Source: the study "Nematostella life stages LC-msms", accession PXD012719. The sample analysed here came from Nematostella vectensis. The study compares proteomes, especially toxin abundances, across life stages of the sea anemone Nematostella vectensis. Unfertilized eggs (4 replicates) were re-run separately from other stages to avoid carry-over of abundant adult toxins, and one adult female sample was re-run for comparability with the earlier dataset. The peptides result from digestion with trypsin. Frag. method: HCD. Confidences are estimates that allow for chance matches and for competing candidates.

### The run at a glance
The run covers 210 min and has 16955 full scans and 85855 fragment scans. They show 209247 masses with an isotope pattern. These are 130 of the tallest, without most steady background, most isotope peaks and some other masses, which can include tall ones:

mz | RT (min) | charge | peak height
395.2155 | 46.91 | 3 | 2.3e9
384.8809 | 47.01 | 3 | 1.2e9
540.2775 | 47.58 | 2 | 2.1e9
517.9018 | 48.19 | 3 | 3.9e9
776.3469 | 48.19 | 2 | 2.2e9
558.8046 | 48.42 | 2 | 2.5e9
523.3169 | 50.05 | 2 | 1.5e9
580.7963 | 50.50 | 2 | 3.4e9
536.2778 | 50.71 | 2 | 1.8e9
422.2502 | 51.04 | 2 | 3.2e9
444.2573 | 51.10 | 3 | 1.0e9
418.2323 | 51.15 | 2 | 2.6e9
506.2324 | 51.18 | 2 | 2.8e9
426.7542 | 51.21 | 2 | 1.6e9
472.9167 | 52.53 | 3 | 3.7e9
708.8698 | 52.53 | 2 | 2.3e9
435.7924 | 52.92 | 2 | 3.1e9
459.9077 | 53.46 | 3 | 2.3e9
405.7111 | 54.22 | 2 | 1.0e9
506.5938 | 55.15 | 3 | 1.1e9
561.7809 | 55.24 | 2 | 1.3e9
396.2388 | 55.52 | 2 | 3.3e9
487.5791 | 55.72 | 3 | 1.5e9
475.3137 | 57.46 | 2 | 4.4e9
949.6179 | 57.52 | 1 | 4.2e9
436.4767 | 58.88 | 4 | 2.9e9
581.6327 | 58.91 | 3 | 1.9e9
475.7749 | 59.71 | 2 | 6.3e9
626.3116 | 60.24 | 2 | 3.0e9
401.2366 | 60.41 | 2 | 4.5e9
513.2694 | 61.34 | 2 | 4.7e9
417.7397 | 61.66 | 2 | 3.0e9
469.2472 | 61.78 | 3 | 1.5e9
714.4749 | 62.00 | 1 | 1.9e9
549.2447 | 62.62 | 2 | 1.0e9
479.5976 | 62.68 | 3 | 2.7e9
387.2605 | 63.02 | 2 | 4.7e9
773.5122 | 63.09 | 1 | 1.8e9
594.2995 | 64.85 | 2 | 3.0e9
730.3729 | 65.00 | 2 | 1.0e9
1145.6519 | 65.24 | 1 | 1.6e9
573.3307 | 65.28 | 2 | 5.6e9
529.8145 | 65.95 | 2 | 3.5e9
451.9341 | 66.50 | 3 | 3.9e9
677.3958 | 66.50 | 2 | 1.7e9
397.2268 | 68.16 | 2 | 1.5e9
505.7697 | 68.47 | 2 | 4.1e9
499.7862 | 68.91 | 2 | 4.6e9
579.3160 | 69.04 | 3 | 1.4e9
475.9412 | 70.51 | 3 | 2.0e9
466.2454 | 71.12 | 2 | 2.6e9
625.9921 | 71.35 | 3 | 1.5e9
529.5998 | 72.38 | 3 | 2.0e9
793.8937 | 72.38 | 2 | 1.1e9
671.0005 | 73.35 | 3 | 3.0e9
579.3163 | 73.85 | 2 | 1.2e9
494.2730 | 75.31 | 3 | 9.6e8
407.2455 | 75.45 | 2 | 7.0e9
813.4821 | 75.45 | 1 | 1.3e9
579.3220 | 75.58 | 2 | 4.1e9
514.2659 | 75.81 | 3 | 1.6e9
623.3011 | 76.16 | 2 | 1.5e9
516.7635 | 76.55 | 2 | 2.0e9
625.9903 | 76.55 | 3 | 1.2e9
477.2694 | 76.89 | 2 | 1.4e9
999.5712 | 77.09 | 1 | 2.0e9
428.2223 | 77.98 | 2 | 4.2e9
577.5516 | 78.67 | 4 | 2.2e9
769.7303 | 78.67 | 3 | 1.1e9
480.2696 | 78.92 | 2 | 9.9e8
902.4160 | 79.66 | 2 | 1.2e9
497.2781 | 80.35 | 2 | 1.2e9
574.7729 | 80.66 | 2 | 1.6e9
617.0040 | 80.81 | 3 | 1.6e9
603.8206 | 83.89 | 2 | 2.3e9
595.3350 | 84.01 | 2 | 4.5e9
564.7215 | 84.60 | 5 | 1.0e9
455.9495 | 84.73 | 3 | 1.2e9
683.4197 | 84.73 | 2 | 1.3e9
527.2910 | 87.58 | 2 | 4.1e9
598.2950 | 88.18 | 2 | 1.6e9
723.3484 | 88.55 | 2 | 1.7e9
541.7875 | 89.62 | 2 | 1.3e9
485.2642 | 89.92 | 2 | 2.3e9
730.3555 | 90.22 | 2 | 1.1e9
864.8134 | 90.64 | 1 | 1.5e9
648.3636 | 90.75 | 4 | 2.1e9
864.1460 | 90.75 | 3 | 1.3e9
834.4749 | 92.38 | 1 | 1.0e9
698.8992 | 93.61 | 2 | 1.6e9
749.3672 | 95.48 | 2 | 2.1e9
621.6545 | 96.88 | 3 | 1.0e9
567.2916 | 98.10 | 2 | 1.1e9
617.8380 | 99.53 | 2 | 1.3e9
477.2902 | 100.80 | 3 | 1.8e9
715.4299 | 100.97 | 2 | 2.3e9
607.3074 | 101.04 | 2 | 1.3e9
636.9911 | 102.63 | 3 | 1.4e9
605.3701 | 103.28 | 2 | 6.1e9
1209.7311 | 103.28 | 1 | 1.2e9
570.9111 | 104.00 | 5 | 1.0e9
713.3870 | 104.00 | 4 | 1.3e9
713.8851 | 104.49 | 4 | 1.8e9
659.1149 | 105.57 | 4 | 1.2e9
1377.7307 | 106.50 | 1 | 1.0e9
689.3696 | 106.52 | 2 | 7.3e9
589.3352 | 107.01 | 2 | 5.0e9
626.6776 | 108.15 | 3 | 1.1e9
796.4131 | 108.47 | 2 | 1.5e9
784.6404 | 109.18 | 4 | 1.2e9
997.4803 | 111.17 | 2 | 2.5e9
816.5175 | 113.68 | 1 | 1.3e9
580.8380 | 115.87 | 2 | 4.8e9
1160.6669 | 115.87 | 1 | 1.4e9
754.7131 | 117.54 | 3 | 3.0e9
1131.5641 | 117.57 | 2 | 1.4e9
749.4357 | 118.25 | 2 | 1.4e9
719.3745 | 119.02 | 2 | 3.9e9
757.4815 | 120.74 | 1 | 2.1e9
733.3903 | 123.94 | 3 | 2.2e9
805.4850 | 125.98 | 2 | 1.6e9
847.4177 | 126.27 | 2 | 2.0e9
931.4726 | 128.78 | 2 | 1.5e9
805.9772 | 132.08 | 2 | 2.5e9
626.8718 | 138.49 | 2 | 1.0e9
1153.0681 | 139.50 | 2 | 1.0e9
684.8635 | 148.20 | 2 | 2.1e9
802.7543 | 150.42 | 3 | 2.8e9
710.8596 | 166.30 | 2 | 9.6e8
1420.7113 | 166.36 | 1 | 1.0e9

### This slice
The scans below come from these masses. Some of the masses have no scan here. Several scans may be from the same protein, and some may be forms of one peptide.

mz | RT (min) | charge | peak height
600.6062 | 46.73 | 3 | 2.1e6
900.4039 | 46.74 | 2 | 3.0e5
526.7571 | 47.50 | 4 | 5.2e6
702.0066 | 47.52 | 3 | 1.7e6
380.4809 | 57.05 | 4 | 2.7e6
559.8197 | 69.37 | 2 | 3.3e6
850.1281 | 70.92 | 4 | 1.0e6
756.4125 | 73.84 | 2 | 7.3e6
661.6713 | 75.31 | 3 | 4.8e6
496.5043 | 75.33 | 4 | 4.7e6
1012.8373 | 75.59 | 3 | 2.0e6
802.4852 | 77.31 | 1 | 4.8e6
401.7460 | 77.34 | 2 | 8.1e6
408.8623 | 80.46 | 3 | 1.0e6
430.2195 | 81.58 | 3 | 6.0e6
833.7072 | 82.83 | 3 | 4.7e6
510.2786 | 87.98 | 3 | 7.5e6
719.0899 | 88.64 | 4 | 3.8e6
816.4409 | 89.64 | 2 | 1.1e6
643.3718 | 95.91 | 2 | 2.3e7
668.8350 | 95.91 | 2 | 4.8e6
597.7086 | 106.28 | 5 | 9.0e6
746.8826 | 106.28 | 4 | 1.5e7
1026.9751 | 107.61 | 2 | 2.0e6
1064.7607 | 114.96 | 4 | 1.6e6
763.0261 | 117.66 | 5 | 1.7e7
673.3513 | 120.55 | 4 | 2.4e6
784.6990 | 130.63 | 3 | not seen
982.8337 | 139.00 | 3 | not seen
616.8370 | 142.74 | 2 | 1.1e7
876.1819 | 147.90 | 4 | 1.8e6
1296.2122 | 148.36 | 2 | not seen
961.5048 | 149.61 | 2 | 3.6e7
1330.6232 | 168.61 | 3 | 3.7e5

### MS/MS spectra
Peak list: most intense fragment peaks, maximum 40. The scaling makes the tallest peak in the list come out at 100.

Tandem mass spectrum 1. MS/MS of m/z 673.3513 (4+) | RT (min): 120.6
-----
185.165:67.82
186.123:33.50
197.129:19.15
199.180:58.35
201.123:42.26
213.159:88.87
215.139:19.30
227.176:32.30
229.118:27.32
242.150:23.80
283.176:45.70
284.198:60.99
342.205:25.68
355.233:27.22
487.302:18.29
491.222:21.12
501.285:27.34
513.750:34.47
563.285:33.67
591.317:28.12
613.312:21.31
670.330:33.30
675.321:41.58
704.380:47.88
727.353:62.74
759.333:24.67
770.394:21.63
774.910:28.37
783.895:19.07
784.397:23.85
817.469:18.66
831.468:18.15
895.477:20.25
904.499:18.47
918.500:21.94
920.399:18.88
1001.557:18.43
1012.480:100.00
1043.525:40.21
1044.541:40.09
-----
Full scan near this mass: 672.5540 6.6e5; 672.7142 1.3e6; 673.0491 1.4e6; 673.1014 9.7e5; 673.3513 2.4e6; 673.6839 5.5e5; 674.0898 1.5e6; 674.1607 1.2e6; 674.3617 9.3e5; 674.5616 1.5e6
Annotated peaks: {"y_5": 613.312, "y_7 +C(cam)F": 920.399, "y_16(2+)": 1012.480, "y_16(3+)": 675.321, "b_2 +VL": 213.159, "b_3 +A": 284.198, "a_2": 185.165, "int. PGK": 283.176}
Rank 1: VLAVPGKPPFLTQLFC(cam)C(cam)FHSVDR via the M+2 peak, 0.60

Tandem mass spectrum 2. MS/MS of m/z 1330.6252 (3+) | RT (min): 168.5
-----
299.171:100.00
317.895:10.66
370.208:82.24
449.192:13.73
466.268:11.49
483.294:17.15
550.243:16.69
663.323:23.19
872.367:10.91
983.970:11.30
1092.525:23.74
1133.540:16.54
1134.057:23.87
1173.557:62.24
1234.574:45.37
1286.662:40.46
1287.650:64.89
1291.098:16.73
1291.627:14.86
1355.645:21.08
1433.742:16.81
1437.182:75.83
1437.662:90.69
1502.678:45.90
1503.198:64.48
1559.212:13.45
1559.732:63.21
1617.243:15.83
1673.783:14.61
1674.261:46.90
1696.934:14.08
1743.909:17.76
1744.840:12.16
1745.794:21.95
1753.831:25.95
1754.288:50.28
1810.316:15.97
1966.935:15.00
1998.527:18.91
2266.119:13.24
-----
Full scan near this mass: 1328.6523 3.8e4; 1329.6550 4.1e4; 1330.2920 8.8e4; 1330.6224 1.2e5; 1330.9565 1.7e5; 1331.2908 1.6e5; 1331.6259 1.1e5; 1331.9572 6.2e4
Annotated peaks: {"y_4": 449.192, "y_5 +T": 550.243, "y_6 +L": 663.323, "y_10": 1092.525, "y_13 +KNV": 1433.742, "y_18": 1966.935, "y_18(2+)": 983.970, "y_21 +ALD": 2266.119, "y_21(2+)": 1133.540, "y_23(2+) +SD": 1234.574, "y_24(2+) +L": 1291.098, "y_25(2+) +E": 1355.645, "y_26(2+) +Y": 1437.182, "y_27(2+) +M": 1502.678, "y_28(2+) +L": 1559.212, "y_30(2+) +ND": 1673.783, "y_32(2+) +LC(cam)": 1810.316, "b_3 +ALN": 299.171, "b_4 +A": 370.208, "b_5 +L": 483.294, "y_12-H2O": 1287.650, "b_5-NH3": 466.268}
Rank 1: ALNALC(cam)NDLMYELSDALDAFEADKNVGC(cam)IVLTGC(cam)GR via the M+1 peak, 0.75; or ALNALC(cam)N(deam)DLMYELSDALDAFEADKNVGC(cam)IVLTGC(cam)GR, 0.10
Either deamidation, or the instrument picked a heavier isotope.

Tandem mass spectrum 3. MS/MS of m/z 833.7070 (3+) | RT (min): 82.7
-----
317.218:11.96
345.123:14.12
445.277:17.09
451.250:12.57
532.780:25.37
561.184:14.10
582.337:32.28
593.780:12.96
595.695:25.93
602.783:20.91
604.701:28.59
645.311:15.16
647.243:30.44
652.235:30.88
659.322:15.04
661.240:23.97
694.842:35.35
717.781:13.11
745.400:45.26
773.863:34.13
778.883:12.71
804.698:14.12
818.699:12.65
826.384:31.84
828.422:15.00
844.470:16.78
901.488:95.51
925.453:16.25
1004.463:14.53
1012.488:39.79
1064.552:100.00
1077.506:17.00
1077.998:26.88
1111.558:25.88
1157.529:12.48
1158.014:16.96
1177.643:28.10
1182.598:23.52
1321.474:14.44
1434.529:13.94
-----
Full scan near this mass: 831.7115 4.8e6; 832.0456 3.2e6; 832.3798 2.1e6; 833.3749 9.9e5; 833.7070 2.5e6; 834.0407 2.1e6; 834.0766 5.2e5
Annotated peaks: {"y_3 +GLK": 317.218, "y_4 +Q": 445.277, "y_5 +H": 582.337, "y_6 +Y": 745.400, "y_7 +V": 844.470, "y_8 +G": 901.488, "y_8(2+)": 451.250, "y_9 +Y": 1064.552, "y_9(2+)": 532.780, "y_10 +L": 1177.643, "y_18(2+)": 1077.506, "b_3 +SPC(cam)": 345.123, "b_9(2+)": 561.184, "b_10(2+) +S": 604.701, "b_11 +L": 1321.474, "b_11(2+)": 661.240, "b_12(2+) +L": 717.781, "b_10-H2O(2+)": 595.695, "b_11-H2O(2+)": 652.235, "y_18(2+) iso1": 1077.998}
Rank 1: SPC(cam)FC(cam)DHC(cam)GSLLYGVYHQGLK via the M+1 peak, 0.99

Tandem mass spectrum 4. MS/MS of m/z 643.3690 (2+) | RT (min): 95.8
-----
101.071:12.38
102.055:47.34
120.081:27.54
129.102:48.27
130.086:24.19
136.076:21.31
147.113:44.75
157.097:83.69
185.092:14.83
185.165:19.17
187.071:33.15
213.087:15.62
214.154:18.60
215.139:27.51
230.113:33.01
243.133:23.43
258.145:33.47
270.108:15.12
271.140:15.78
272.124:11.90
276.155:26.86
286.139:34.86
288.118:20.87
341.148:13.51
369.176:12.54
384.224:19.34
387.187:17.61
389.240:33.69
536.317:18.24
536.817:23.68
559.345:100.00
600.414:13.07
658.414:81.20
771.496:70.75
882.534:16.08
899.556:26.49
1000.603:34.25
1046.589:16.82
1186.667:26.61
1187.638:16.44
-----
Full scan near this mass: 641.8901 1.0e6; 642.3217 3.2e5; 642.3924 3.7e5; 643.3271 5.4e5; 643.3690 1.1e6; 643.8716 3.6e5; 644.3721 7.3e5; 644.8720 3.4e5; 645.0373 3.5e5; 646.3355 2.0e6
Annotated peaks: {"y_1 +K": 147.113, "y_2 +E": 276.155, "y_3 +L": 389.240, "y_5 +GL": 559.345, "y_6 +V": 658.414, "y_7 +L": 771.496, "y_8 +Q": 899.556, "y_9 +T": 1000.603, "y_11 +GE": 1186.667, "b_2 +VG": 157.097, "b_3 +E": 286.139, "b_4 +T": 387.187, "y_1-NH3": 130.086, "y_8-NH3": 882.534, "b_4-H2O": 369.176, "a_2": 129.102, "a_3": 258.145, "int. GE": 187.071, "int. LE-CO": 215.139, "int. TQ": 230.113, "int. LE": 243.133, "int. GET-H2O": 270.108, "int. GET": 288.118, "imm. Q": 101.071, "imm. E": 102.055}
Rank 1: VGETQLVGLLEK, 0.99

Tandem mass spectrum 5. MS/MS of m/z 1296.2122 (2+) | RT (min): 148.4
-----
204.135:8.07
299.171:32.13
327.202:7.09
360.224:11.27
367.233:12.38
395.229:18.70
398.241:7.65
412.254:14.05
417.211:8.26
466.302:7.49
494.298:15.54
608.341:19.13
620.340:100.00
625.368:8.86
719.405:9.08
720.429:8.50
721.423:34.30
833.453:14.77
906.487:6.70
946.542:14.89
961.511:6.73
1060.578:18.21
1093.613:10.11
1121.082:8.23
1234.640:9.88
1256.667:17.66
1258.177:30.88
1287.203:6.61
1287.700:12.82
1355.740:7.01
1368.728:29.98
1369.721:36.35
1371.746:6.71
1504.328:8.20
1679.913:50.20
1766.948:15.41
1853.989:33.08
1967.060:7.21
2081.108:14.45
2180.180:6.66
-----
Annotated peaks: {"y_2 +GK": 204.135, "y_4 +GV": 360.224, "y_6 +PY": 620.340, "y_7 +V": 719.405, "y_8 +N": 833.453, "y_9 +L": 946.542, "y_10 +F": 1093.613, "y_11 +Y": 1256.667, "y_12 +V": 1355.740, "y_16": 1679.913, "y_17 +S": 1766.948, "y_18 +S": 1853.989, "y_19 +I": 1967.060, "y_20 +N": 2081.108, "y_21 +V": 2180.180, "b_3 +QGL": 299.171, "b_4 +I": 412.254, "b_6 +VN": 625.368, "b_4-NH3": 395.229, "b_5-NH3": 494.298, "b_6-NH3": 608.341, "b_7-NH3": 721.423, "precursor-H2O(2+)": 1287.203, "precursor-NH3(2+)": 1287.700, "int. IVN": 327.202, "int. VPYG": 417.211}
Rank 1: QGLIVNISSPGGLVYFLNVPYGVGK, 0.99

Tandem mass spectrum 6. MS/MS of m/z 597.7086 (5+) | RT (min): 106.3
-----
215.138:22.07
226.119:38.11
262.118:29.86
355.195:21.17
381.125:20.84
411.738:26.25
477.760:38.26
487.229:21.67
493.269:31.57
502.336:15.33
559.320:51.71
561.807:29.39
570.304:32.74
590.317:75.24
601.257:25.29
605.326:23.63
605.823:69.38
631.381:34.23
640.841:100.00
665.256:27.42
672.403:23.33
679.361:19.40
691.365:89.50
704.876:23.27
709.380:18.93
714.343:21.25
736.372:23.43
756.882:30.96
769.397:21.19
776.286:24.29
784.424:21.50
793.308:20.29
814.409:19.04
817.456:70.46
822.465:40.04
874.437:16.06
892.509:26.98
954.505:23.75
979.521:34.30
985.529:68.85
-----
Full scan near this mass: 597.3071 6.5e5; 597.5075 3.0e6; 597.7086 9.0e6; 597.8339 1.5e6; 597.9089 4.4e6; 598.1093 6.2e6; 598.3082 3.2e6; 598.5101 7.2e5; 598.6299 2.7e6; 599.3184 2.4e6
Annotated peaks: {"y_4": 502.336, "y_5 +E": 631.381, "y_6 +W": 817.456, "y_7 +H": 954.505, "y_7(2+)": 477.760, "y_9(2+) +PA": 561.807, "y_10(2+) +G": 590.317, "y_11(2+) +T": 640.841, "y_12(2+) +T": 691.365, "y_13(2+) +M": 756.882, "b_6": 709.380, "b_6(2+)": 355.195, "b_7 +L": 822.465, "b_7(2+)": 411.738, "b_8 +Y": 985.529, "b_8(2+)": 493.269, "b_10(2+) +PG": 570.304, "b_11(2+) +A": 605.823, "b_12(2+) +F": 679.361, "b_13(2+) +N": 736.372, "int. LT": 215.138, "int. PGA": 226.119, "int. FN": 262.118, "int. PGAFN": 487.229}
Rank 1: KGC(cam)HLLLYPGAFNMTTGPAHWELLTR via the M+1 peak, 0.98

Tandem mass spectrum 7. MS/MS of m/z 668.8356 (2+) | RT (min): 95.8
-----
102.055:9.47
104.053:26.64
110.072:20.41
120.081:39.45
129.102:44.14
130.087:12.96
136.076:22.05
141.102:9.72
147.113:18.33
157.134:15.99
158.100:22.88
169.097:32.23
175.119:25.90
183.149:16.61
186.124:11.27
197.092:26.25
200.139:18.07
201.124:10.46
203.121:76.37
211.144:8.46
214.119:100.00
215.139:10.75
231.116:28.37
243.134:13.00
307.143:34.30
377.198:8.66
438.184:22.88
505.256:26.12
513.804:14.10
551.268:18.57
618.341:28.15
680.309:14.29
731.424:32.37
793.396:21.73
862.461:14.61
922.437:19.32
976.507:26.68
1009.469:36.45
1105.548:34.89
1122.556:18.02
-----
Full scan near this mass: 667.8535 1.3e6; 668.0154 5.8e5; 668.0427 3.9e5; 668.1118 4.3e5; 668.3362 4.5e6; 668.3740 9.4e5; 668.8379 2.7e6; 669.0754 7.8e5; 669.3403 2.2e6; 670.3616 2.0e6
Annotated peaks: {"y_1 +R": 175.119, "y_3 +MA": 377.198, "y_4 +Q": 505.256, "y_5 +I": 618.341, "y_6 +L": 731.424, "y_7 +M": 862.461, "y_8 +N": 976.507, "y_9 +E": 1105.548, "b_2 +MV": 231.116, "a_2": 203.121, "imm. E": 102.055, "imm. M": 104.053}
Rank 1: MVENMLIQMAR via the M+1 peak, 0.99

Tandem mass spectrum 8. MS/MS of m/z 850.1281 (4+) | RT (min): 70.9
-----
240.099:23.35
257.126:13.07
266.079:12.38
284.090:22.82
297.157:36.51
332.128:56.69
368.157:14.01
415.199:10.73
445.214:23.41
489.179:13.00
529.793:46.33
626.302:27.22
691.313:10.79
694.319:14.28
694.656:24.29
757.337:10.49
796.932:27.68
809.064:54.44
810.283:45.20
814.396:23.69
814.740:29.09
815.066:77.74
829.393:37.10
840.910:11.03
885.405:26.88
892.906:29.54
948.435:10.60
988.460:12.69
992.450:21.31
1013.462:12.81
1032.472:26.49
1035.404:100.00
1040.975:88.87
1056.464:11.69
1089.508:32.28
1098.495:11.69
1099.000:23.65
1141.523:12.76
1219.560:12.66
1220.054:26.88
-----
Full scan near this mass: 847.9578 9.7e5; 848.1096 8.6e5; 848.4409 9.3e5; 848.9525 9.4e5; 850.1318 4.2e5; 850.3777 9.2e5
Annotated peaks: {"y_5": 626.302, "y_6 +M": 757.337, "y_7 +Q": 885.405, "y_8 +Q": 1013.462, "y_9 +Q": 1141.523, "y_14(2+)": 892.906, "y_16(2+) +AQ": 992.450, "y_17(2+) +P": 1040.975, "y_17(3+)": 694.319, "y_18(2+) +D": 1098.495, "y_21(2+) +GGQ": 1219.560, "y_28(3+)": 1089.508, "b_3 +MAE": 332.128, "b_4 +L": 445.214, "b_7 +QQQ": 829.393, "y_15-NH3(2+)": 948.435, "y_17-NH3(2+)": 1032.472, "b_10-H2O": 1056.464, "int. QQ": 257.126, "int. PAQ": 297.157, "y_17(3+) iso1": 694.656, "y_18(2+) iso1": 1099.000, "y_21(2+) iso1": 1220.054}
Rank 1: MAELQQQMGGQDPAQMQQQQQQQMENAHR, 0.99

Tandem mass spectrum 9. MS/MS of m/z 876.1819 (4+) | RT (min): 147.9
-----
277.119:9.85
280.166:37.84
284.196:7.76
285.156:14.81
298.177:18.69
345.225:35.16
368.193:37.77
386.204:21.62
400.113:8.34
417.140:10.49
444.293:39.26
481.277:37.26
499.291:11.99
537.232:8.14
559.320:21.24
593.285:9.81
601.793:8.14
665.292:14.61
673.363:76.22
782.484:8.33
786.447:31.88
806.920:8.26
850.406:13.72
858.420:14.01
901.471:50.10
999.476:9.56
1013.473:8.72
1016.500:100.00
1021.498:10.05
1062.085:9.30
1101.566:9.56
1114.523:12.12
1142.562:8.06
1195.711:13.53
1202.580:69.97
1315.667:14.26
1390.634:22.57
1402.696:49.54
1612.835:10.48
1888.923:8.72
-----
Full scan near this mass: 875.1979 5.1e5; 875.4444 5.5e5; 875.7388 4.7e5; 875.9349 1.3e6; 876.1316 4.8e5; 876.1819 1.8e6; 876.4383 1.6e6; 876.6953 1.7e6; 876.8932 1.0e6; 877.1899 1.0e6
Annotated peaks: {"y_3 +GLR": 345.225, "y_4 +V": 444.293, "y_5 +D": 559.320, "y_5(2+)": 280.166, "y_6 +N": 673.363, "y_7 +I": 786.447, "y_8 +D": 901.471, "y_9 +D": 1016.500, "y_10 +W": 1202.580, "y_10(2+)": 601.793, "y_11 +L": 1315.667, "y_12 +S": 1402.696, "y_14 +PI": 1612.835, "y_14(2+)": 806.920, "b_3 +GVQ": 285.156, "b_4 +T": 386.204, "b_5 +I": 499.291, "b_16": 1888.923, "y_9-NH3": 999.476, "y_10-NH3(2+)": 593.285, "b_4-H2O": 368.193, "b_5-H2O": 481.277, "b_9-H2O": 1021.498, "int. FE": 277.119, "int. PIS": 298.177, "int. WDD": 417.140, "int. PFYE": 537.232, "int. PFYEQ": 665.292}
Rank 1: GVQTIFETYGKPFYEQPISLWDDINDVGLR via the M+1 peak, 0.55; or GVQTIFETYGKPFYEQ(deam)PISLWDDINDVGLR, 0.35
Either deamidation, or the instrument picked a heavier isotope.

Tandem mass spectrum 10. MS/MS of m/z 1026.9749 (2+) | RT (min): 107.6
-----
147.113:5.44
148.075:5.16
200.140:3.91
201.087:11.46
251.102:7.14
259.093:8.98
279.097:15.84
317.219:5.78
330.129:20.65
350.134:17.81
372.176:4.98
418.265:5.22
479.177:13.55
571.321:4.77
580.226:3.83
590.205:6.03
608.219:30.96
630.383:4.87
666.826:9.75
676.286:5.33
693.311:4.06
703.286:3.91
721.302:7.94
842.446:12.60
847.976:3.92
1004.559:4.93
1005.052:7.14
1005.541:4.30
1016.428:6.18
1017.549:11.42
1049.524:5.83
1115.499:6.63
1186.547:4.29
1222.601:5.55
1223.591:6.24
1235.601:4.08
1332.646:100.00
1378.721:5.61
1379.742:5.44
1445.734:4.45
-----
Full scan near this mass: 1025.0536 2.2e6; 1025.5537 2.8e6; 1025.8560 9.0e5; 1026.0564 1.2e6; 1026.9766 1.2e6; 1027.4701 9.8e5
Annotated peaks: {"y_1 +K": 147.113, "y_3 +VA": 317.219, "y_6 +LAE": 630.383, "y_10": 1049.524, "y_12 +GE": 1235.601, "y_13 +P": 1332.646, "y_13(2+)": 666.826, "y_14 +I": 1445.734, "b_2 +DY": 279.097, "b_3 +A": 350.134, "b_4 +E": 479.177, "b_5 +E": 608.219, "b_6 +I": 721.302, "y_2-H2O": 200.140, "b_5-H2O": 590.205, "b_6-H2O": 703.286, "a_2": 251.102, "a_5": 580.226, "a_6": 693.311, "int. AE": 201.087, "int. EE": 259.093, "int. AEE": 330.129, "int. EEI": 372.176}
Rank 1: DYAEEIPGESSNMLAEVAK, 0.99

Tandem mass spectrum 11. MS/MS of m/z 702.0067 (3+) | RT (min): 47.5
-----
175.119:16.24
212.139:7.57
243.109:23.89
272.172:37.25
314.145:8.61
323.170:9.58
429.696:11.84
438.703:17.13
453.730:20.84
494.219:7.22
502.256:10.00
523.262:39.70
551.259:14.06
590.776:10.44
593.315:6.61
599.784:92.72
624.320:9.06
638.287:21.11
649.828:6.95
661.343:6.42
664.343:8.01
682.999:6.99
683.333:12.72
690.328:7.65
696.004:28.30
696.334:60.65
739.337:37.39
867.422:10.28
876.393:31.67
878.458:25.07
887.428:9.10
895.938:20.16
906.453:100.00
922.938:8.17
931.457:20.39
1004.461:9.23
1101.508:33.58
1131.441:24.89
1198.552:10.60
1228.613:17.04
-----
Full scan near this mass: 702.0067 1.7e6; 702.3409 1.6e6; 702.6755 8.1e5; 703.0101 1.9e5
Annotated peaks: {"y_1 +R": 175.119, "y_4 +SFN": 523.262, "y_5 +D": 638.287, "y_6 +T": 739.337, "y_7 +H": 876.393, "y_7(2+)": 438.703, "y_8 +Q": 1004.461, "y_9 +P": 1101.508, "y_9(2+)": 551.259, "y_10 +P": 1198.552, "y_10(2+)": 599.784, "y_15(2+)": 867.422, "y_16(2+) +G": 895.938, "y_17(2+) +A": 931.457, "y_19(3+) +GQ": 682.999, "b_3 +GGQ": 243.109, "b_4 +A": 314.145, "b_7 +GPR": 624.320, "b_10 +PGQ": 906.453, "b_10(2+)": 453.730, "b_11(2+) +P": 502.256, "b_13 +PQ": 1228.613, "b_14(2+) +H": 683.333, "y_7-H2O(2+)": 429.696, "y_8-NH3(2+)": 494.219, "y_10-H2O(2+)": 590.776, "y_16-NH3(2+)": 887.428, "y_17-NH3(2+)": 922.938, "a_10": 878.458, "precursor-H2O(3+)": 696.004, "precursor-NH3(3+)": 696.334, "int. QPP": 323.170}
Rank 1: GGQAGPRPGQPPQHTDSFNR, 0.99

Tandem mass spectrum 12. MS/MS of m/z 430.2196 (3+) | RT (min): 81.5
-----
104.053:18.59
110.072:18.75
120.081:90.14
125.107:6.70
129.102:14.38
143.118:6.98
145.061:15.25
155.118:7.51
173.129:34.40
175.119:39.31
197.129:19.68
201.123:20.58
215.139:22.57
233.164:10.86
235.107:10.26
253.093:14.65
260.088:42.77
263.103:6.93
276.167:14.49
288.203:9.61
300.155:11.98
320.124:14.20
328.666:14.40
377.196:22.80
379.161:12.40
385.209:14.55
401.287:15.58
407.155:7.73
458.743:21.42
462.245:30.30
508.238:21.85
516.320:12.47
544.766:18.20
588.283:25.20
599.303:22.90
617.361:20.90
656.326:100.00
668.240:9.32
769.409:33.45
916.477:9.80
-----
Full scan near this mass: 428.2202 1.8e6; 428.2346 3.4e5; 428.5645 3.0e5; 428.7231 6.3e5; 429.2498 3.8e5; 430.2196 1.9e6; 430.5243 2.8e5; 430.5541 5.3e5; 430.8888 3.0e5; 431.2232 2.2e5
Annotated peaks: {"y_1 +R": 175.119, "y_2 +T": 276.167, "y_3 +W": 462.245, "y_4 +H": 599.303, "y_4(2+)": 300.155, "y_5 +G": 656.326, "y_5(2+)": 328.666, "y_6 +L": 769.409, "y_6(2+)": 385.209, "y_7 +F": 916.477, "y_7(2+)": 458.743, "y_9(2+) +GD": 544.766, "y_10(2+) +S": 588.283, "b_2 +LS": 201.123, "a_2": 173.129, "int. SG": 145.061, "int. DF-CO": 235.107, "int. SGD": 260.088, "int. DF": 263.103, "int. GDF": 320.124, "int. SGDF": 407.155, "imm. H": 110.072, "imm. F": 120.081}
Rank 1: LSGDFLGHWTR, 0.99

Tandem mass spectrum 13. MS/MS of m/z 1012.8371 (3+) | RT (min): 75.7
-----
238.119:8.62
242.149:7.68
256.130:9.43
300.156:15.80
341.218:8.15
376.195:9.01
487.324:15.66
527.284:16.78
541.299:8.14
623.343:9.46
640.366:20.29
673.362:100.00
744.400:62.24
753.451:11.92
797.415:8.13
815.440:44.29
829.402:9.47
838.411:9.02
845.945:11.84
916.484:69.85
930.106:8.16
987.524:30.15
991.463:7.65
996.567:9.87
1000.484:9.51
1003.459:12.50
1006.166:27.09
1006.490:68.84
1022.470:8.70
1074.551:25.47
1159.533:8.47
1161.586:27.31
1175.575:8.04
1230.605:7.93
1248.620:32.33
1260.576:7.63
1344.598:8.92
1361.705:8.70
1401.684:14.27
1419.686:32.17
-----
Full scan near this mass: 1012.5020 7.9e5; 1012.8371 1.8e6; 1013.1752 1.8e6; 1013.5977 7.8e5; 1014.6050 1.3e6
Annotated peaks: nothing assigned
Rank 1: unknown

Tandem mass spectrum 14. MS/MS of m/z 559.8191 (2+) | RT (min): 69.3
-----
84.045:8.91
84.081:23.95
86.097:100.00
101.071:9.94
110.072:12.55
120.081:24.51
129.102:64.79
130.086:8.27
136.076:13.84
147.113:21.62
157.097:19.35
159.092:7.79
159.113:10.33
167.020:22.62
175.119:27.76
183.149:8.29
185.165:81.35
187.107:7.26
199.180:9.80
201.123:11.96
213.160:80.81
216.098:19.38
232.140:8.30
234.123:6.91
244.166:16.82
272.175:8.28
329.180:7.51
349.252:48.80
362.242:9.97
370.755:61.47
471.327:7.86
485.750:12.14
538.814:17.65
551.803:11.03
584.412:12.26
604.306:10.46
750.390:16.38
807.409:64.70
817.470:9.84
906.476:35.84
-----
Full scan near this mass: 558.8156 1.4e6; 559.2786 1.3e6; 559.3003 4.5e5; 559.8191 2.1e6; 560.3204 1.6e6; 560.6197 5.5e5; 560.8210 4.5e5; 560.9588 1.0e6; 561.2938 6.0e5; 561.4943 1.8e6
Annotated peaks: {"y_1 +R": 175.119, "y_2 +G": 232.140, "y_8": 750.390, "y_9 +G": 807.409, "y_10 +V": 906.476, "b_2 +VL": 213.160, "a_2": 185.165, "int. VG-CO": 129.102, "int. VG": 157.097, "int. GGT": 216.098, "imm. L/I": 86.097, "imm. F": 120.081}
Rank 1: VLVGGGTGFVGR, 0.90

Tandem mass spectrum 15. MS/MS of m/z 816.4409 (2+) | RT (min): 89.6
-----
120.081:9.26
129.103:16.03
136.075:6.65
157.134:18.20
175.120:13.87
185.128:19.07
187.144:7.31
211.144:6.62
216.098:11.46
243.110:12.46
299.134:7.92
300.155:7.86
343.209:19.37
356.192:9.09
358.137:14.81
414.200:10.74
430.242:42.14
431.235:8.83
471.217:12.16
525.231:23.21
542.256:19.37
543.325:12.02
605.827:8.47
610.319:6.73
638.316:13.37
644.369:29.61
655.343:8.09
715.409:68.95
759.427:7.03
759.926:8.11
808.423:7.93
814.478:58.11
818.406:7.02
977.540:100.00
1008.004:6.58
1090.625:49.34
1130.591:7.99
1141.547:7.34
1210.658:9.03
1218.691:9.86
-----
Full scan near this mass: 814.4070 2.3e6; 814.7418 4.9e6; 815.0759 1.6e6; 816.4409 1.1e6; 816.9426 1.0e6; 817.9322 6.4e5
Annotated peaks: {"y_1 +R": 175.120, "y_3 +PA": 343.209, "y_4 +S": 430.242, "y_5 +I": 543.325, "y_6 +T": 644.369, "y_7 +A": 715.409, "y_8 +V": 814.478, "y_9 +Y": 977.540, "y_10 +L": 1090.625, "y_11 +Q": 1218.691, "b_2 +AL": 185.128, "b_3 +D": 300.155, "b_4 +N": 414.200, "b_5 +Q": 542.256, "b_6 +L": 655.343, "b_7 +Y": 818.406, "b_5-NH3": 525.231, "b_6-NH3": 638.316, "a_2": 157.134, "int. NQ": 243.110, "int. NQL": 356.192, "int. DNQ": 358.137, "int. LDNQ": 471.217, "imm. Y": 136.075}
Rank 1: ALDNQLYVATISPAR, 0.99

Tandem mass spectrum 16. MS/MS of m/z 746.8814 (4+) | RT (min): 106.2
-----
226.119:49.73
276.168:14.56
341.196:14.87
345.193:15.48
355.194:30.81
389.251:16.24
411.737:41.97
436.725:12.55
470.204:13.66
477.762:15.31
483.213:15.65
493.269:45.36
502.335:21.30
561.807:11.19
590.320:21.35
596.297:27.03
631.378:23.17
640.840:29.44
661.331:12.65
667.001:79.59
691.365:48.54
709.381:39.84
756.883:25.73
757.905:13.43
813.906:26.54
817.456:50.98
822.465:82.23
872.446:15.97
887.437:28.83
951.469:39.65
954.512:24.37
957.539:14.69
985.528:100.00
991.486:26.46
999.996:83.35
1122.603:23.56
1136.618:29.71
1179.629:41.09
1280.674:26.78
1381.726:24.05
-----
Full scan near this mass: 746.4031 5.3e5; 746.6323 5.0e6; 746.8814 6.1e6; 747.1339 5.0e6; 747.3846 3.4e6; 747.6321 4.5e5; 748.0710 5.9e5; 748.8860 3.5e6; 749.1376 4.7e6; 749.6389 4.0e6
Annotated peaks: {"y_2 +TR": 276.168, "y_3 +L": 389.251, "y_4 +L": 502.335, "y_5 +E": 631.378, "y_6 +W": 817.456, "y_7 +H": 954.512, "y_7(2+)": 477.762, "y_9 +PA": 1122.603, "y_9(2+)": 561.807, "y_10 +G": 1179.629, "y_10(2+)": 590.320, "y_11 +T": 1280.674, "y_11(2+)": 640.840, "y_12 +T": 1381.726, "y_12(2+)": 691.365, "y_13(2+) +M": 756.883, "y_14(2+) +N": 813.906, "y_15(2+) +F": 887.437, "y_17(2+) +GA": 951.469, "y_18(2+) +P": 999.996, "y_18(3+)": 667.001, "b_4": 483.213, "b_5 +L": 596.297, "b_6 +L": 709.381, "b_6(2+)": 355.194, "b_7 +L": 822.465, "b_7(2+)": 411.737, "b_8 +Y": 985.528, "b_8(2+)": 493.269, "y_18-NH3(2+)": 991.486, "a_8": 957.539, "int. PGA": 226.119}
Rank 1: KGC(cam)HLLLYPGAFNMTTGPAHWELLTR via the M+1 peak, 0.99

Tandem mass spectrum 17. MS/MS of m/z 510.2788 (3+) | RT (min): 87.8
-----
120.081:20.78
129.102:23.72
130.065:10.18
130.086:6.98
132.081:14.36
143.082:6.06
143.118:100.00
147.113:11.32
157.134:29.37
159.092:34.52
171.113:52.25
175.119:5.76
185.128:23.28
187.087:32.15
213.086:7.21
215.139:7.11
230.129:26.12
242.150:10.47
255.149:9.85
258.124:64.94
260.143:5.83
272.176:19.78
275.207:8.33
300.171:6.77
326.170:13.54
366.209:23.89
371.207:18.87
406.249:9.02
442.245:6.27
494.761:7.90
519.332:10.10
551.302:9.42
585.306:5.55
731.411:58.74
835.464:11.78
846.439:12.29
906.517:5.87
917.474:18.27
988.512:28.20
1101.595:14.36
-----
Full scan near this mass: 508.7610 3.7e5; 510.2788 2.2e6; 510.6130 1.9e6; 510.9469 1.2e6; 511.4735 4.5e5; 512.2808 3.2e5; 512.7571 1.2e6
Annotated peaks: {"y_1 +K": 147.113, "y_2 +K": 275.207, "y_3 +M": 406.249, "y_4 +I": 519.332, "y_6 +PD": 731.411, "y_6(2+)": 366.209, "y_7 +D": 846.439, "y_8 +A": 917.474, "y_9 +A": 988.512, "y_9(2+)": 494.761, "y_10 +L": 1101.595, "y_10(2+)": 551.302, "b_2 +AV": 171.113, "b_3 +A": 242.150, "y_1-H2O": 129.102, "y_1-NH3": 130.086, "a_2": 143.118, "int. AA": 143.082, "int. LA-CO": 157.134, "int. LA": 185.128, "int. DP": 213.086, "int. AW-CO": 230.129, "int. AW": 258.124, "int. MK": 260.143, "int. WL-CO": 272.176, "int. WL": 300.171, "int. PDI": 326.170, "int. AWL": 371.207, "int. AWLA": 442.245, "int. PDIMK": 585.306, "imm. W": 159.092}
Rank 1: AVAWLAADPDIMKK, 0.99

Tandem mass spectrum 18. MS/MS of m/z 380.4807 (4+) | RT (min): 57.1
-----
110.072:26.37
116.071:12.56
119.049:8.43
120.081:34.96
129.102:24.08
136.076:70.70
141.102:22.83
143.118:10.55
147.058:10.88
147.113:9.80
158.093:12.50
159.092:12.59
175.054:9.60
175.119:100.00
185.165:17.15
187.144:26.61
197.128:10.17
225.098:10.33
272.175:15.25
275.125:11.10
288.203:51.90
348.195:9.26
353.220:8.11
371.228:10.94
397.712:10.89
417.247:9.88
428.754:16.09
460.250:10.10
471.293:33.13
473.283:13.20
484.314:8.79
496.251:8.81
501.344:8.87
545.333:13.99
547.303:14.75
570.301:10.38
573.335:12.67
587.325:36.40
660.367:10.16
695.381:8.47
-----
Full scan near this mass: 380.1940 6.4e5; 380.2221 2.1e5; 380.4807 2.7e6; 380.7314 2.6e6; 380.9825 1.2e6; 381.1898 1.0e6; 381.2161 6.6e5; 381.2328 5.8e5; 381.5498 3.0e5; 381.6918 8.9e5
Annotated peaks: {"y_1 +K": 147.113, "y_4 +PQV": 471.293, "y_6 +SH": 695.381, "y_6(2+)": 348.195, "b_3 +KLE": 371.228, "b_4 +L": 484.314, "b_10(2+)": 573.335, "y_1-H2O": 129.102, "b_3-H2O": 353.220, "imm. H": 110.072}
Rank 1: KLELQLVSHPQVK, 0.99

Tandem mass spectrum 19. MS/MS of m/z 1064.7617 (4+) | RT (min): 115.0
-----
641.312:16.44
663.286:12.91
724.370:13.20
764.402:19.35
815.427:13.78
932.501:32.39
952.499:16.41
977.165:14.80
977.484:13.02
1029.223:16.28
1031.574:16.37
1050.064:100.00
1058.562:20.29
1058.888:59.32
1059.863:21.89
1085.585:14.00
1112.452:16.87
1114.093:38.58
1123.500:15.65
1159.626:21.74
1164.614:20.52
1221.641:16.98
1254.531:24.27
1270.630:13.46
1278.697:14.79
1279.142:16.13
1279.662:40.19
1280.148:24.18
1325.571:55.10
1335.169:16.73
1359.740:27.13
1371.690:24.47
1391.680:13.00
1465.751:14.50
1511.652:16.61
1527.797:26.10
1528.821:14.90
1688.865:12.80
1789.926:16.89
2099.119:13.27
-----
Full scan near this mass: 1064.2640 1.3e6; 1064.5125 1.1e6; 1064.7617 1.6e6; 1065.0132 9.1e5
Annotated peaks: {"y_7": 932.501, "y_8 +V": 1031.574, "y_9 +Q": 1159.626, "y_11 +SL": 1359.740, "y_14 +DDV": 1688.865, "y_15 +T": 1789.926, "y_18 +PVL": 2099.119, "y_18(2+)": 1050.064, "y_19(2+) +A": 1085.585, "y_20(2+) +G": 1114.093, "y_21(2+) +T": 1164.614, "y_22(2+) +N": 1221.641, "y_23(2+) +D": 1279.142, "y_25(2+) +GQ": 1371.690, "b_10": 1123.500, "b_11 +M": 1254.531, "b_12 +A": 1325.571, "b_12(2+)": 663.286, "b_13 +W": 1511.652, "y_23-NH3(2+)": 1270.630, "int. PVLTDD": 641.312}
Rank 1: VNPSQTHNNMMAWGQDNTGAPVLTDDVSLQVFMEHLKK via the M+3 peak, 0.90

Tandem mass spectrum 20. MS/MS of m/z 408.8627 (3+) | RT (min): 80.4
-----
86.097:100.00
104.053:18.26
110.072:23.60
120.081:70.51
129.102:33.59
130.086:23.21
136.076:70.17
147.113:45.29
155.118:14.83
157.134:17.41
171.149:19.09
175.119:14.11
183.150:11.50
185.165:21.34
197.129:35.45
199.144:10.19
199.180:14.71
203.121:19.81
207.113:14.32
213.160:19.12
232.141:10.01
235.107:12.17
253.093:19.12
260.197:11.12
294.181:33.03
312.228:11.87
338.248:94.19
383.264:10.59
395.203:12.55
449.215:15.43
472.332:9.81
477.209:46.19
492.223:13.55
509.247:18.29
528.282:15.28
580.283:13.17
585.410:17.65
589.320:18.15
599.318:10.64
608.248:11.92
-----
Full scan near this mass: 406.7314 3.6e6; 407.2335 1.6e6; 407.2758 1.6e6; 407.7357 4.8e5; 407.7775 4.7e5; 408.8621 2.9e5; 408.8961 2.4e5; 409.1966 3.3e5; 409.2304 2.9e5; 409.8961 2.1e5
Annotated peaks: {"y_1 +K": 147.113, "y_2 +F": 294.181, "y_4 +SF": 528.282, "y_5 +A": 599.318, "y_1-H2O": 129.102, "y_1-NH3": 130.086, "b_4-H2O": 477.209, "b_5-H2O": 608.248, "imm. L/I": 86.097, "imm. M": 104.053, "imm. H": 110.072, "imm. F": 120.081}
Rank 1: ELDHMASFFK, 0.90

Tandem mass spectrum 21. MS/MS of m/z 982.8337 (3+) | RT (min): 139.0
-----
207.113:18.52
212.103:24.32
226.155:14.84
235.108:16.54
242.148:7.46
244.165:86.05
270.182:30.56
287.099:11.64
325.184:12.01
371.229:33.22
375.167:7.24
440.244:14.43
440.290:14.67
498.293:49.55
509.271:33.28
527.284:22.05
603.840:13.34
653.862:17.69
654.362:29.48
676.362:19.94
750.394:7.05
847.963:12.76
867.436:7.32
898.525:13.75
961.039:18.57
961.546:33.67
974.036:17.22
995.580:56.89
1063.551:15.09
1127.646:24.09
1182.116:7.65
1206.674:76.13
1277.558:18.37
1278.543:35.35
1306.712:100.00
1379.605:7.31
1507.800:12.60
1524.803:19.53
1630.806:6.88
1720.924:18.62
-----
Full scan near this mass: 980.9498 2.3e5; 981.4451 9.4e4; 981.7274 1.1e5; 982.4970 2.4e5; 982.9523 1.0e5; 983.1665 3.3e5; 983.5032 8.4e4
Annotated peaks: {"y_6": 676.362, "y_10": 1127.646, "y_14(2+)": 750.394, "y_15 +M": 1630.806, "b_3 +GLA": 242.148, "b_4-H2O": 325.184}
Rank 1: GLATLEELENFVMAN(deam)GEPQLLSGKQEK, 0.55; or AYASYGFTTVTELAYTPNPPVDEIVVK via the M+1 peak, 0.15
More than one peptide fits the precursor and some of the fragments.

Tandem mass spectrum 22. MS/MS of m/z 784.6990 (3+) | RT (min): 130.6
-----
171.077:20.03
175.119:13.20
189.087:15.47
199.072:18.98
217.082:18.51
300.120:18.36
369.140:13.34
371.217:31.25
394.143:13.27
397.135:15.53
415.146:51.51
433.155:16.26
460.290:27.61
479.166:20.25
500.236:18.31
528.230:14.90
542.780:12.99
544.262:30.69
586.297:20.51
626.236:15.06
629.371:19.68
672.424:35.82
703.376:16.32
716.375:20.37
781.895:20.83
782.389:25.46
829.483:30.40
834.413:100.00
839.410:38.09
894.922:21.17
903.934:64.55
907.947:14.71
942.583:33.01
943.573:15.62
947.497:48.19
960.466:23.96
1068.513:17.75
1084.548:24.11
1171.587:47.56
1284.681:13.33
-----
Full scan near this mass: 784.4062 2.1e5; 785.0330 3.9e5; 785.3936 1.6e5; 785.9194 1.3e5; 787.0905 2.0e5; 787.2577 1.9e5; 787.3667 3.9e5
Annotated peaks: {"y_1 +R": 175.119, "y_4 +TLA": 460.290, "y_8": 834.413, "y_9 +I": 947.497, "y_10 +H": 1084.548, "y_10(2+)": 542.780, "y_11 +S": 1171.587, "y_11(2+)": 586.297, "y_12 +I": 1284.681, "y_13(2+) +F": 716.375, "y_14(2+) +M": 781.895, "y_15(2+) +D": 839.410, "y_16(2+) +E": 903.934, "y_17(2+) +I": 960.466, "y_19(2+) +TD": 1068.513, "b_2 +ES": 217.082, "b_4 +TD": 433.155, "y_16-H2O(2+)": 894.922, "b_2-H2O": 199.072, "b_3-H2O": 300.120, "b_4-H2O": 415.146, "b_5-H2O": 528.230, "a_2": 189.087, "int. DMF": 394.143}
Rank 1: ESTDIEDMFISHIGAMDTLAR, 0.99

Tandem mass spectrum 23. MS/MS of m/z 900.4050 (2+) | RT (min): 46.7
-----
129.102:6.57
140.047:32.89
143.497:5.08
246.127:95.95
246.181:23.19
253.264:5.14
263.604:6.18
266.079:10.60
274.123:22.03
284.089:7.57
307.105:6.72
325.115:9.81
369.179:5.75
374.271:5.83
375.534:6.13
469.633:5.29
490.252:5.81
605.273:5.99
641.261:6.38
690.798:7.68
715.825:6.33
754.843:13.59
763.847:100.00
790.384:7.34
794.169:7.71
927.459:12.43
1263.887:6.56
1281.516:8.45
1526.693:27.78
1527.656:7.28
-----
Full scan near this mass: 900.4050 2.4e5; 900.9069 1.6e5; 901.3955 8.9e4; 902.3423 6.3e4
Annotated peaks: {"y_2 +VK": 246.181, "y_4 +ED": 490.252, "y_5 +D": 605.273, "y_7 +GK": 790.384, "y_8 +H": 927.459, "y_13": 1526.693, "y_13(2+)": 763.847, "b_2 +C(cam)I": 274.123, "y_1-H2O": 129.102, "y_13-H2O(2+)": 754.843, "a_2": 246.127}
Rank 1: C(cam)IPVQC(cam)DHGKDEDVK, 0.90

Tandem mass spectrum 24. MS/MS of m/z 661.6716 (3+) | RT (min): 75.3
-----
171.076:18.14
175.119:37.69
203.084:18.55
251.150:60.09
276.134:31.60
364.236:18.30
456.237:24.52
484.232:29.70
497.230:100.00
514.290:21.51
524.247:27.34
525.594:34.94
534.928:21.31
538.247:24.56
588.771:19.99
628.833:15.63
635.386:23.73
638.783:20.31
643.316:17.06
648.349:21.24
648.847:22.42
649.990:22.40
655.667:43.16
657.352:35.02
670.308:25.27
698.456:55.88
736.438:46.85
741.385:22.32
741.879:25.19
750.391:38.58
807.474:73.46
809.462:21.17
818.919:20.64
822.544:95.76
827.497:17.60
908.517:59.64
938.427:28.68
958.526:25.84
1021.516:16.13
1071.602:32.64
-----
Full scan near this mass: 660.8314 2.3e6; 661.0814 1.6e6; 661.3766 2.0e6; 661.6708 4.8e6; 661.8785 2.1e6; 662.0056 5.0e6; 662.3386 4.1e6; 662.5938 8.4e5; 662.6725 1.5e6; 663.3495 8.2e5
Annotated peaks: {"y_1 +R": 175.119, "y_5": 635.386, "y_6 +T": 736.438, "y_7 +A": 807.474, "y_8 +T": 908.517, "y_12(2+)": 657.352, "y_13(2+) +W": 750.391, "y_14(2+) +H": 818.919, "b_3 +GAF": 276.134, "b_5 +AH": 484.232, "b_6 +W": 670.308, "b_9 +GPN": 938.427, "b_10(2+) +H": 538.247, "b_11(2+) +T": 588.771, "y_9-H2O(2+)": 514.290, "y_12-H2O(2+)": 648.349, "y_13-H2O(2+)": 741.385, "y_13-NH3(2+)": 741.879, "a_5": 456.237, "precursor-H2O(3+)": 655.667, "y_12-H2O(2+) iso1": 648.847}
Rank 1: GAFAHWGPNHTATFVITR, 0.99

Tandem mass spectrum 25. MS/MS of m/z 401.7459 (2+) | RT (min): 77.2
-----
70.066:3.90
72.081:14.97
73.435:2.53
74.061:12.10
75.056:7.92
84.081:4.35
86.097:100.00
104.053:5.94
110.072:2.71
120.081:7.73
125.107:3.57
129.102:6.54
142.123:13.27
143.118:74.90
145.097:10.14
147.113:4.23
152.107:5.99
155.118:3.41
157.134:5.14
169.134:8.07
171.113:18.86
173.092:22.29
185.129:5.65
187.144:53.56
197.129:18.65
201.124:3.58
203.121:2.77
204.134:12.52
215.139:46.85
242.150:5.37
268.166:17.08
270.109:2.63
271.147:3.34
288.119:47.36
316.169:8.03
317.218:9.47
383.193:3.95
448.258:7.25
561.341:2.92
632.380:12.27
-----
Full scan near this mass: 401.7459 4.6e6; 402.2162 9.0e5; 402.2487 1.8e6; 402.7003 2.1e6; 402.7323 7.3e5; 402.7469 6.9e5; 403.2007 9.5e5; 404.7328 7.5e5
Annotated peaks: {"y_1 +K": 147.113, "y_2 +G": 204.134, "y_3 +L": 317.218, "y_4 +M": 448.258, "y_5 +L": 561.341, "y_6 +A": 632.380, "b_2 +GI": 171.113, "b_3 +A": 242.150, "y_1-H2O": 129.102, "a_2": 143.118, "int. IA-CO": 157.134, "int. IA": 185.129, "int. ALM": 316.169, "imm. K-NH3": 84.081, "imm. L/I": 86.097, "imm. M": 104.053}
Rank 1: GIALMLGK, 0.99

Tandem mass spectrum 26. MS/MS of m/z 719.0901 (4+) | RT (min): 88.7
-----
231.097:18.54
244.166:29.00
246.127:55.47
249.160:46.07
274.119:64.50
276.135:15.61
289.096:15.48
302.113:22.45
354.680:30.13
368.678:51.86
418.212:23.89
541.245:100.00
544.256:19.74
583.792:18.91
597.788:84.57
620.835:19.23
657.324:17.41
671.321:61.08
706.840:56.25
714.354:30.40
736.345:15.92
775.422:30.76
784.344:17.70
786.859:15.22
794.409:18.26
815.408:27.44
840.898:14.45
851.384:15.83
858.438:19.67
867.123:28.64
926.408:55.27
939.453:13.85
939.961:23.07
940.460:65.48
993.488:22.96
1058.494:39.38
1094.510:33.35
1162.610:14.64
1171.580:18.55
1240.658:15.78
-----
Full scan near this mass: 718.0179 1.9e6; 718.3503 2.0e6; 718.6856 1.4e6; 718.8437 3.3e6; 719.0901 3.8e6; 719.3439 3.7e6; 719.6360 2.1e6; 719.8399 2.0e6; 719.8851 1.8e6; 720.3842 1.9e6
Annotated peaks: {"y_4": 544.256, "y_6 +GL": 714.354, "y_7 +T": 815.408, "y_9 +DQ": 1058.494, "y_10 +L": 1171.580, "b_7": 736.345, "b_7(2+)": 368.678, "b_8(2+) +V": 418.212, "b_10(2+) +MD": 541.245, "b_11(2+) +I": 597.788, "b_12(2+) +F": 671.321, "b_13(2+) +A": 706.840, "b_14(2+) +C(cam)": 786.859, "int. C(cam)Q": 289.096}
Rank 1: RAAENGHVMDIFAC(cam)QLDQTGLHEMK via the M+2 peak, 0.95

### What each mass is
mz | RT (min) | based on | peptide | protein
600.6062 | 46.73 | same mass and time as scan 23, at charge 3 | C(cam)IPVQC(cam)DHGKDEDVK | Dehydrogenase/reductase SDR family member 1 (A7SP30)
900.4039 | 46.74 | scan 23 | C(cam)IPVQC(cam)DHGKDEDVK | Dehydrogenase/reductase SDR family member 1 (A7SP30)
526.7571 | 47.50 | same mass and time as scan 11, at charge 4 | GGQAGPRPGQPPQHTDSFNR | Protein transport protein SEC23 (A7SB00)
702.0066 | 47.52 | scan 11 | GGQAGPRPGQPPQHTDSFNR | Protein transport protein SEC23 (A7SB00)
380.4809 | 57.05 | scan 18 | KLELQLVSHPQVK | FAM124 domain-containing protein (A7SDN5)
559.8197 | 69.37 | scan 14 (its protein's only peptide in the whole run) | VLVGGGTGFVGR | Epimerase family protein SDR39U1 (A7RRE4) (rests on one peptide)
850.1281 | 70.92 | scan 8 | MAELQQQMGGQDPAQMQQQQQQQMENAHR | Programmed cell death protein 5 (A7S2W2)
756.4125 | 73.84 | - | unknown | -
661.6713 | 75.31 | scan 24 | GAFAHWGPNHTATFVITR | Transient receptor potential cation channel subfamily M member 2 (A7S2N1)
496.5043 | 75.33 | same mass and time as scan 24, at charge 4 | GAFAHWGPNHTATFVITR | Transient receptor potential cation channel subfamily M member 2 (A7S2N1)
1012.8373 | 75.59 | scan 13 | unknown | -
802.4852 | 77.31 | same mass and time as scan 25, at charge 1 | GIALMLGK | Dehydrogenase/reductase SDR family member 1 (A7SP30)
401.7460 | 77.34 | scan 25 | GIALMLGK | Dehydrogenase/reductase SDR family member 1 (A7SP30)
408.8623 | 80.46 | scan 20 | ELDHMASFFK | Xylose isomerase (A7S4Q7)
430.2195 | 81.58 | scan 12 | LSGDFLGHWTR | Enoyl-CoA hydratase, mitochondrial (A7S886)
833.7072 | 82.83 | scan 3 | SPC(cam)FC(cam)DHC(cam)GSLLYGVYHQGLK via the M+1 peak | protein kinase C (A7RUL8)
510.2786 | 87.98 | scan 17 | AVAWLAADPDIMKK | Dehydrogenase/reductase SDR family member 1 (A7SP30)
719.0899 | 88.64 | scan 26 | RAAENGHVMDIFAC(cam)QLDQTGLHEMK via the M+2 peak | Protein transport protein SEC23 (A7SB00)
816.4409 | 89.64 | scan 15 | ALDNQLYVATISPAR | omega-amidase (A7T002)
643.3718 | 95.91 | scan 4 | VGETQLVGLLEK | Programmed cell death protein 5 (A7S2W2)
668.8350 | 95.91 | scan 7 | MVENMLIQMAR via the M+1 peak | Programmed cell death protein 5 (A7S2W2)
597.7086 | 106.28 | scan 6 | KGC(cam)HLLLYPGAFNMTTGPAHWELLTR via the M+1 peak | omega-amidase (A7T002)
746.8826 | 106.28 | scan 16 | KGC(cam)HLLLYPGAFNMTTGPAHWELLTR via the M+1 peak | omega-amidase (A7T002)
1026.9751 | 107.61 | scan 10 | DYAEEIPGESSNMLAEVAK | omega-amidase (A7T002)
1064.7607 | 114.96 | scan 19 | VNPSQTHNNMMAWGQDNTGAPVLTDDVSLQVFMEHLKK via the M+3 peak | Protein transport protein SEC23 (A7SB00)
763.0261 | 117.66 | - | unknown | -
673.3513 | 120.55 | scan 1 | VLAVPGKPPFLTQLFC(cam)C(cam)FHSVDR via the M+2 peak (uncertain) | protein kinase C (A7RUL8), if the peptide is right
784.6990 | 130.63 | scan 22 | ESTDIEDMFISHIGAMDTLAR | Xylose isomerase (A7S4Q7)
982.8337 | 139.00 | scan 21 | GLATLEELENFVMAN(deam)GEPQLLSGKQEK (uncertain) | Xylose isomerase (A7S4Q7), if the peptide is right
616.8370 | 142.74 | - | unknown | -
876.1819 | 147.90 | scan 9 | GVQTIFETYGKPFYEQPISLWDDINDVGLR via the M+1 peak (uncertain) | Dehydrogenase/reductase SDR family member 1 (A7SP30)
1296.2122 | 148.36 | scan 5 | QGLIVNISSPGGLVYFLNVPYGVGK | Dehydrogenase/reductase SDR family member 1 (A7SP30)
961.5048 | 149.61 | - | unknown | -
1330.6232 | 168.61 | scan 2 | ALNALC(cam)NDLMYELSDALDAFEADKNVGC(cam)IVLTGC(cam)GR via the M+1 peak (uncertain) | Enoyl-CoA hydratase, mitochondrial (A7S886)

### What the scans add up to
- Scans 2 and 12: 2 peptides of Enoyl-CoA hydratase, mitochondrial (NEMVEDRAFT_v1g108550, A7S886). These scans cover residues 25-60 and 80-90 of its 258 residues.
- Scans 4, 7 and 8: 3 peptides of Programmed cell death protein 5 (NEMVEDRAFT_v1g165764, A7S2W2). These scans cover residues 15-43, 77-87 and 95-106 of its 131 residues.
- Scans 5, 9, 17, 23 and 25: 5 peptides of Dehydrogenase/reductase SDR family member 1 (NEMVEDRAFT_v1g172704, A7SP30). These scans cover residues 24-31, 61-75, 99-128, 146-170 and 235-248 of its 317 residues.
- Scans 6, 10, 15 and 16: 3 peptides of omega-amidase (NEMVEDRAFT_v1g139747, A7T002). These scans cover residues 60-78, 173-198 and 201-215 of its 279 residues.
- Scans 11, 19 and 26: 3 peptides of Protein transport protein SEC23 (NEMVEDRAFT_v1g187740, A7SB00). These scans cover residues 213-232, 341-365 and 725-762 of its 769 residues.
- Scans 20 and 22: 2 peptides of Xylose isomerase (NEMVEDRAFT_v1g229384, A7S4Q7). These scans cover residues 168-177 and 308-328 of its 399 residues. Scan 21 may belong here too.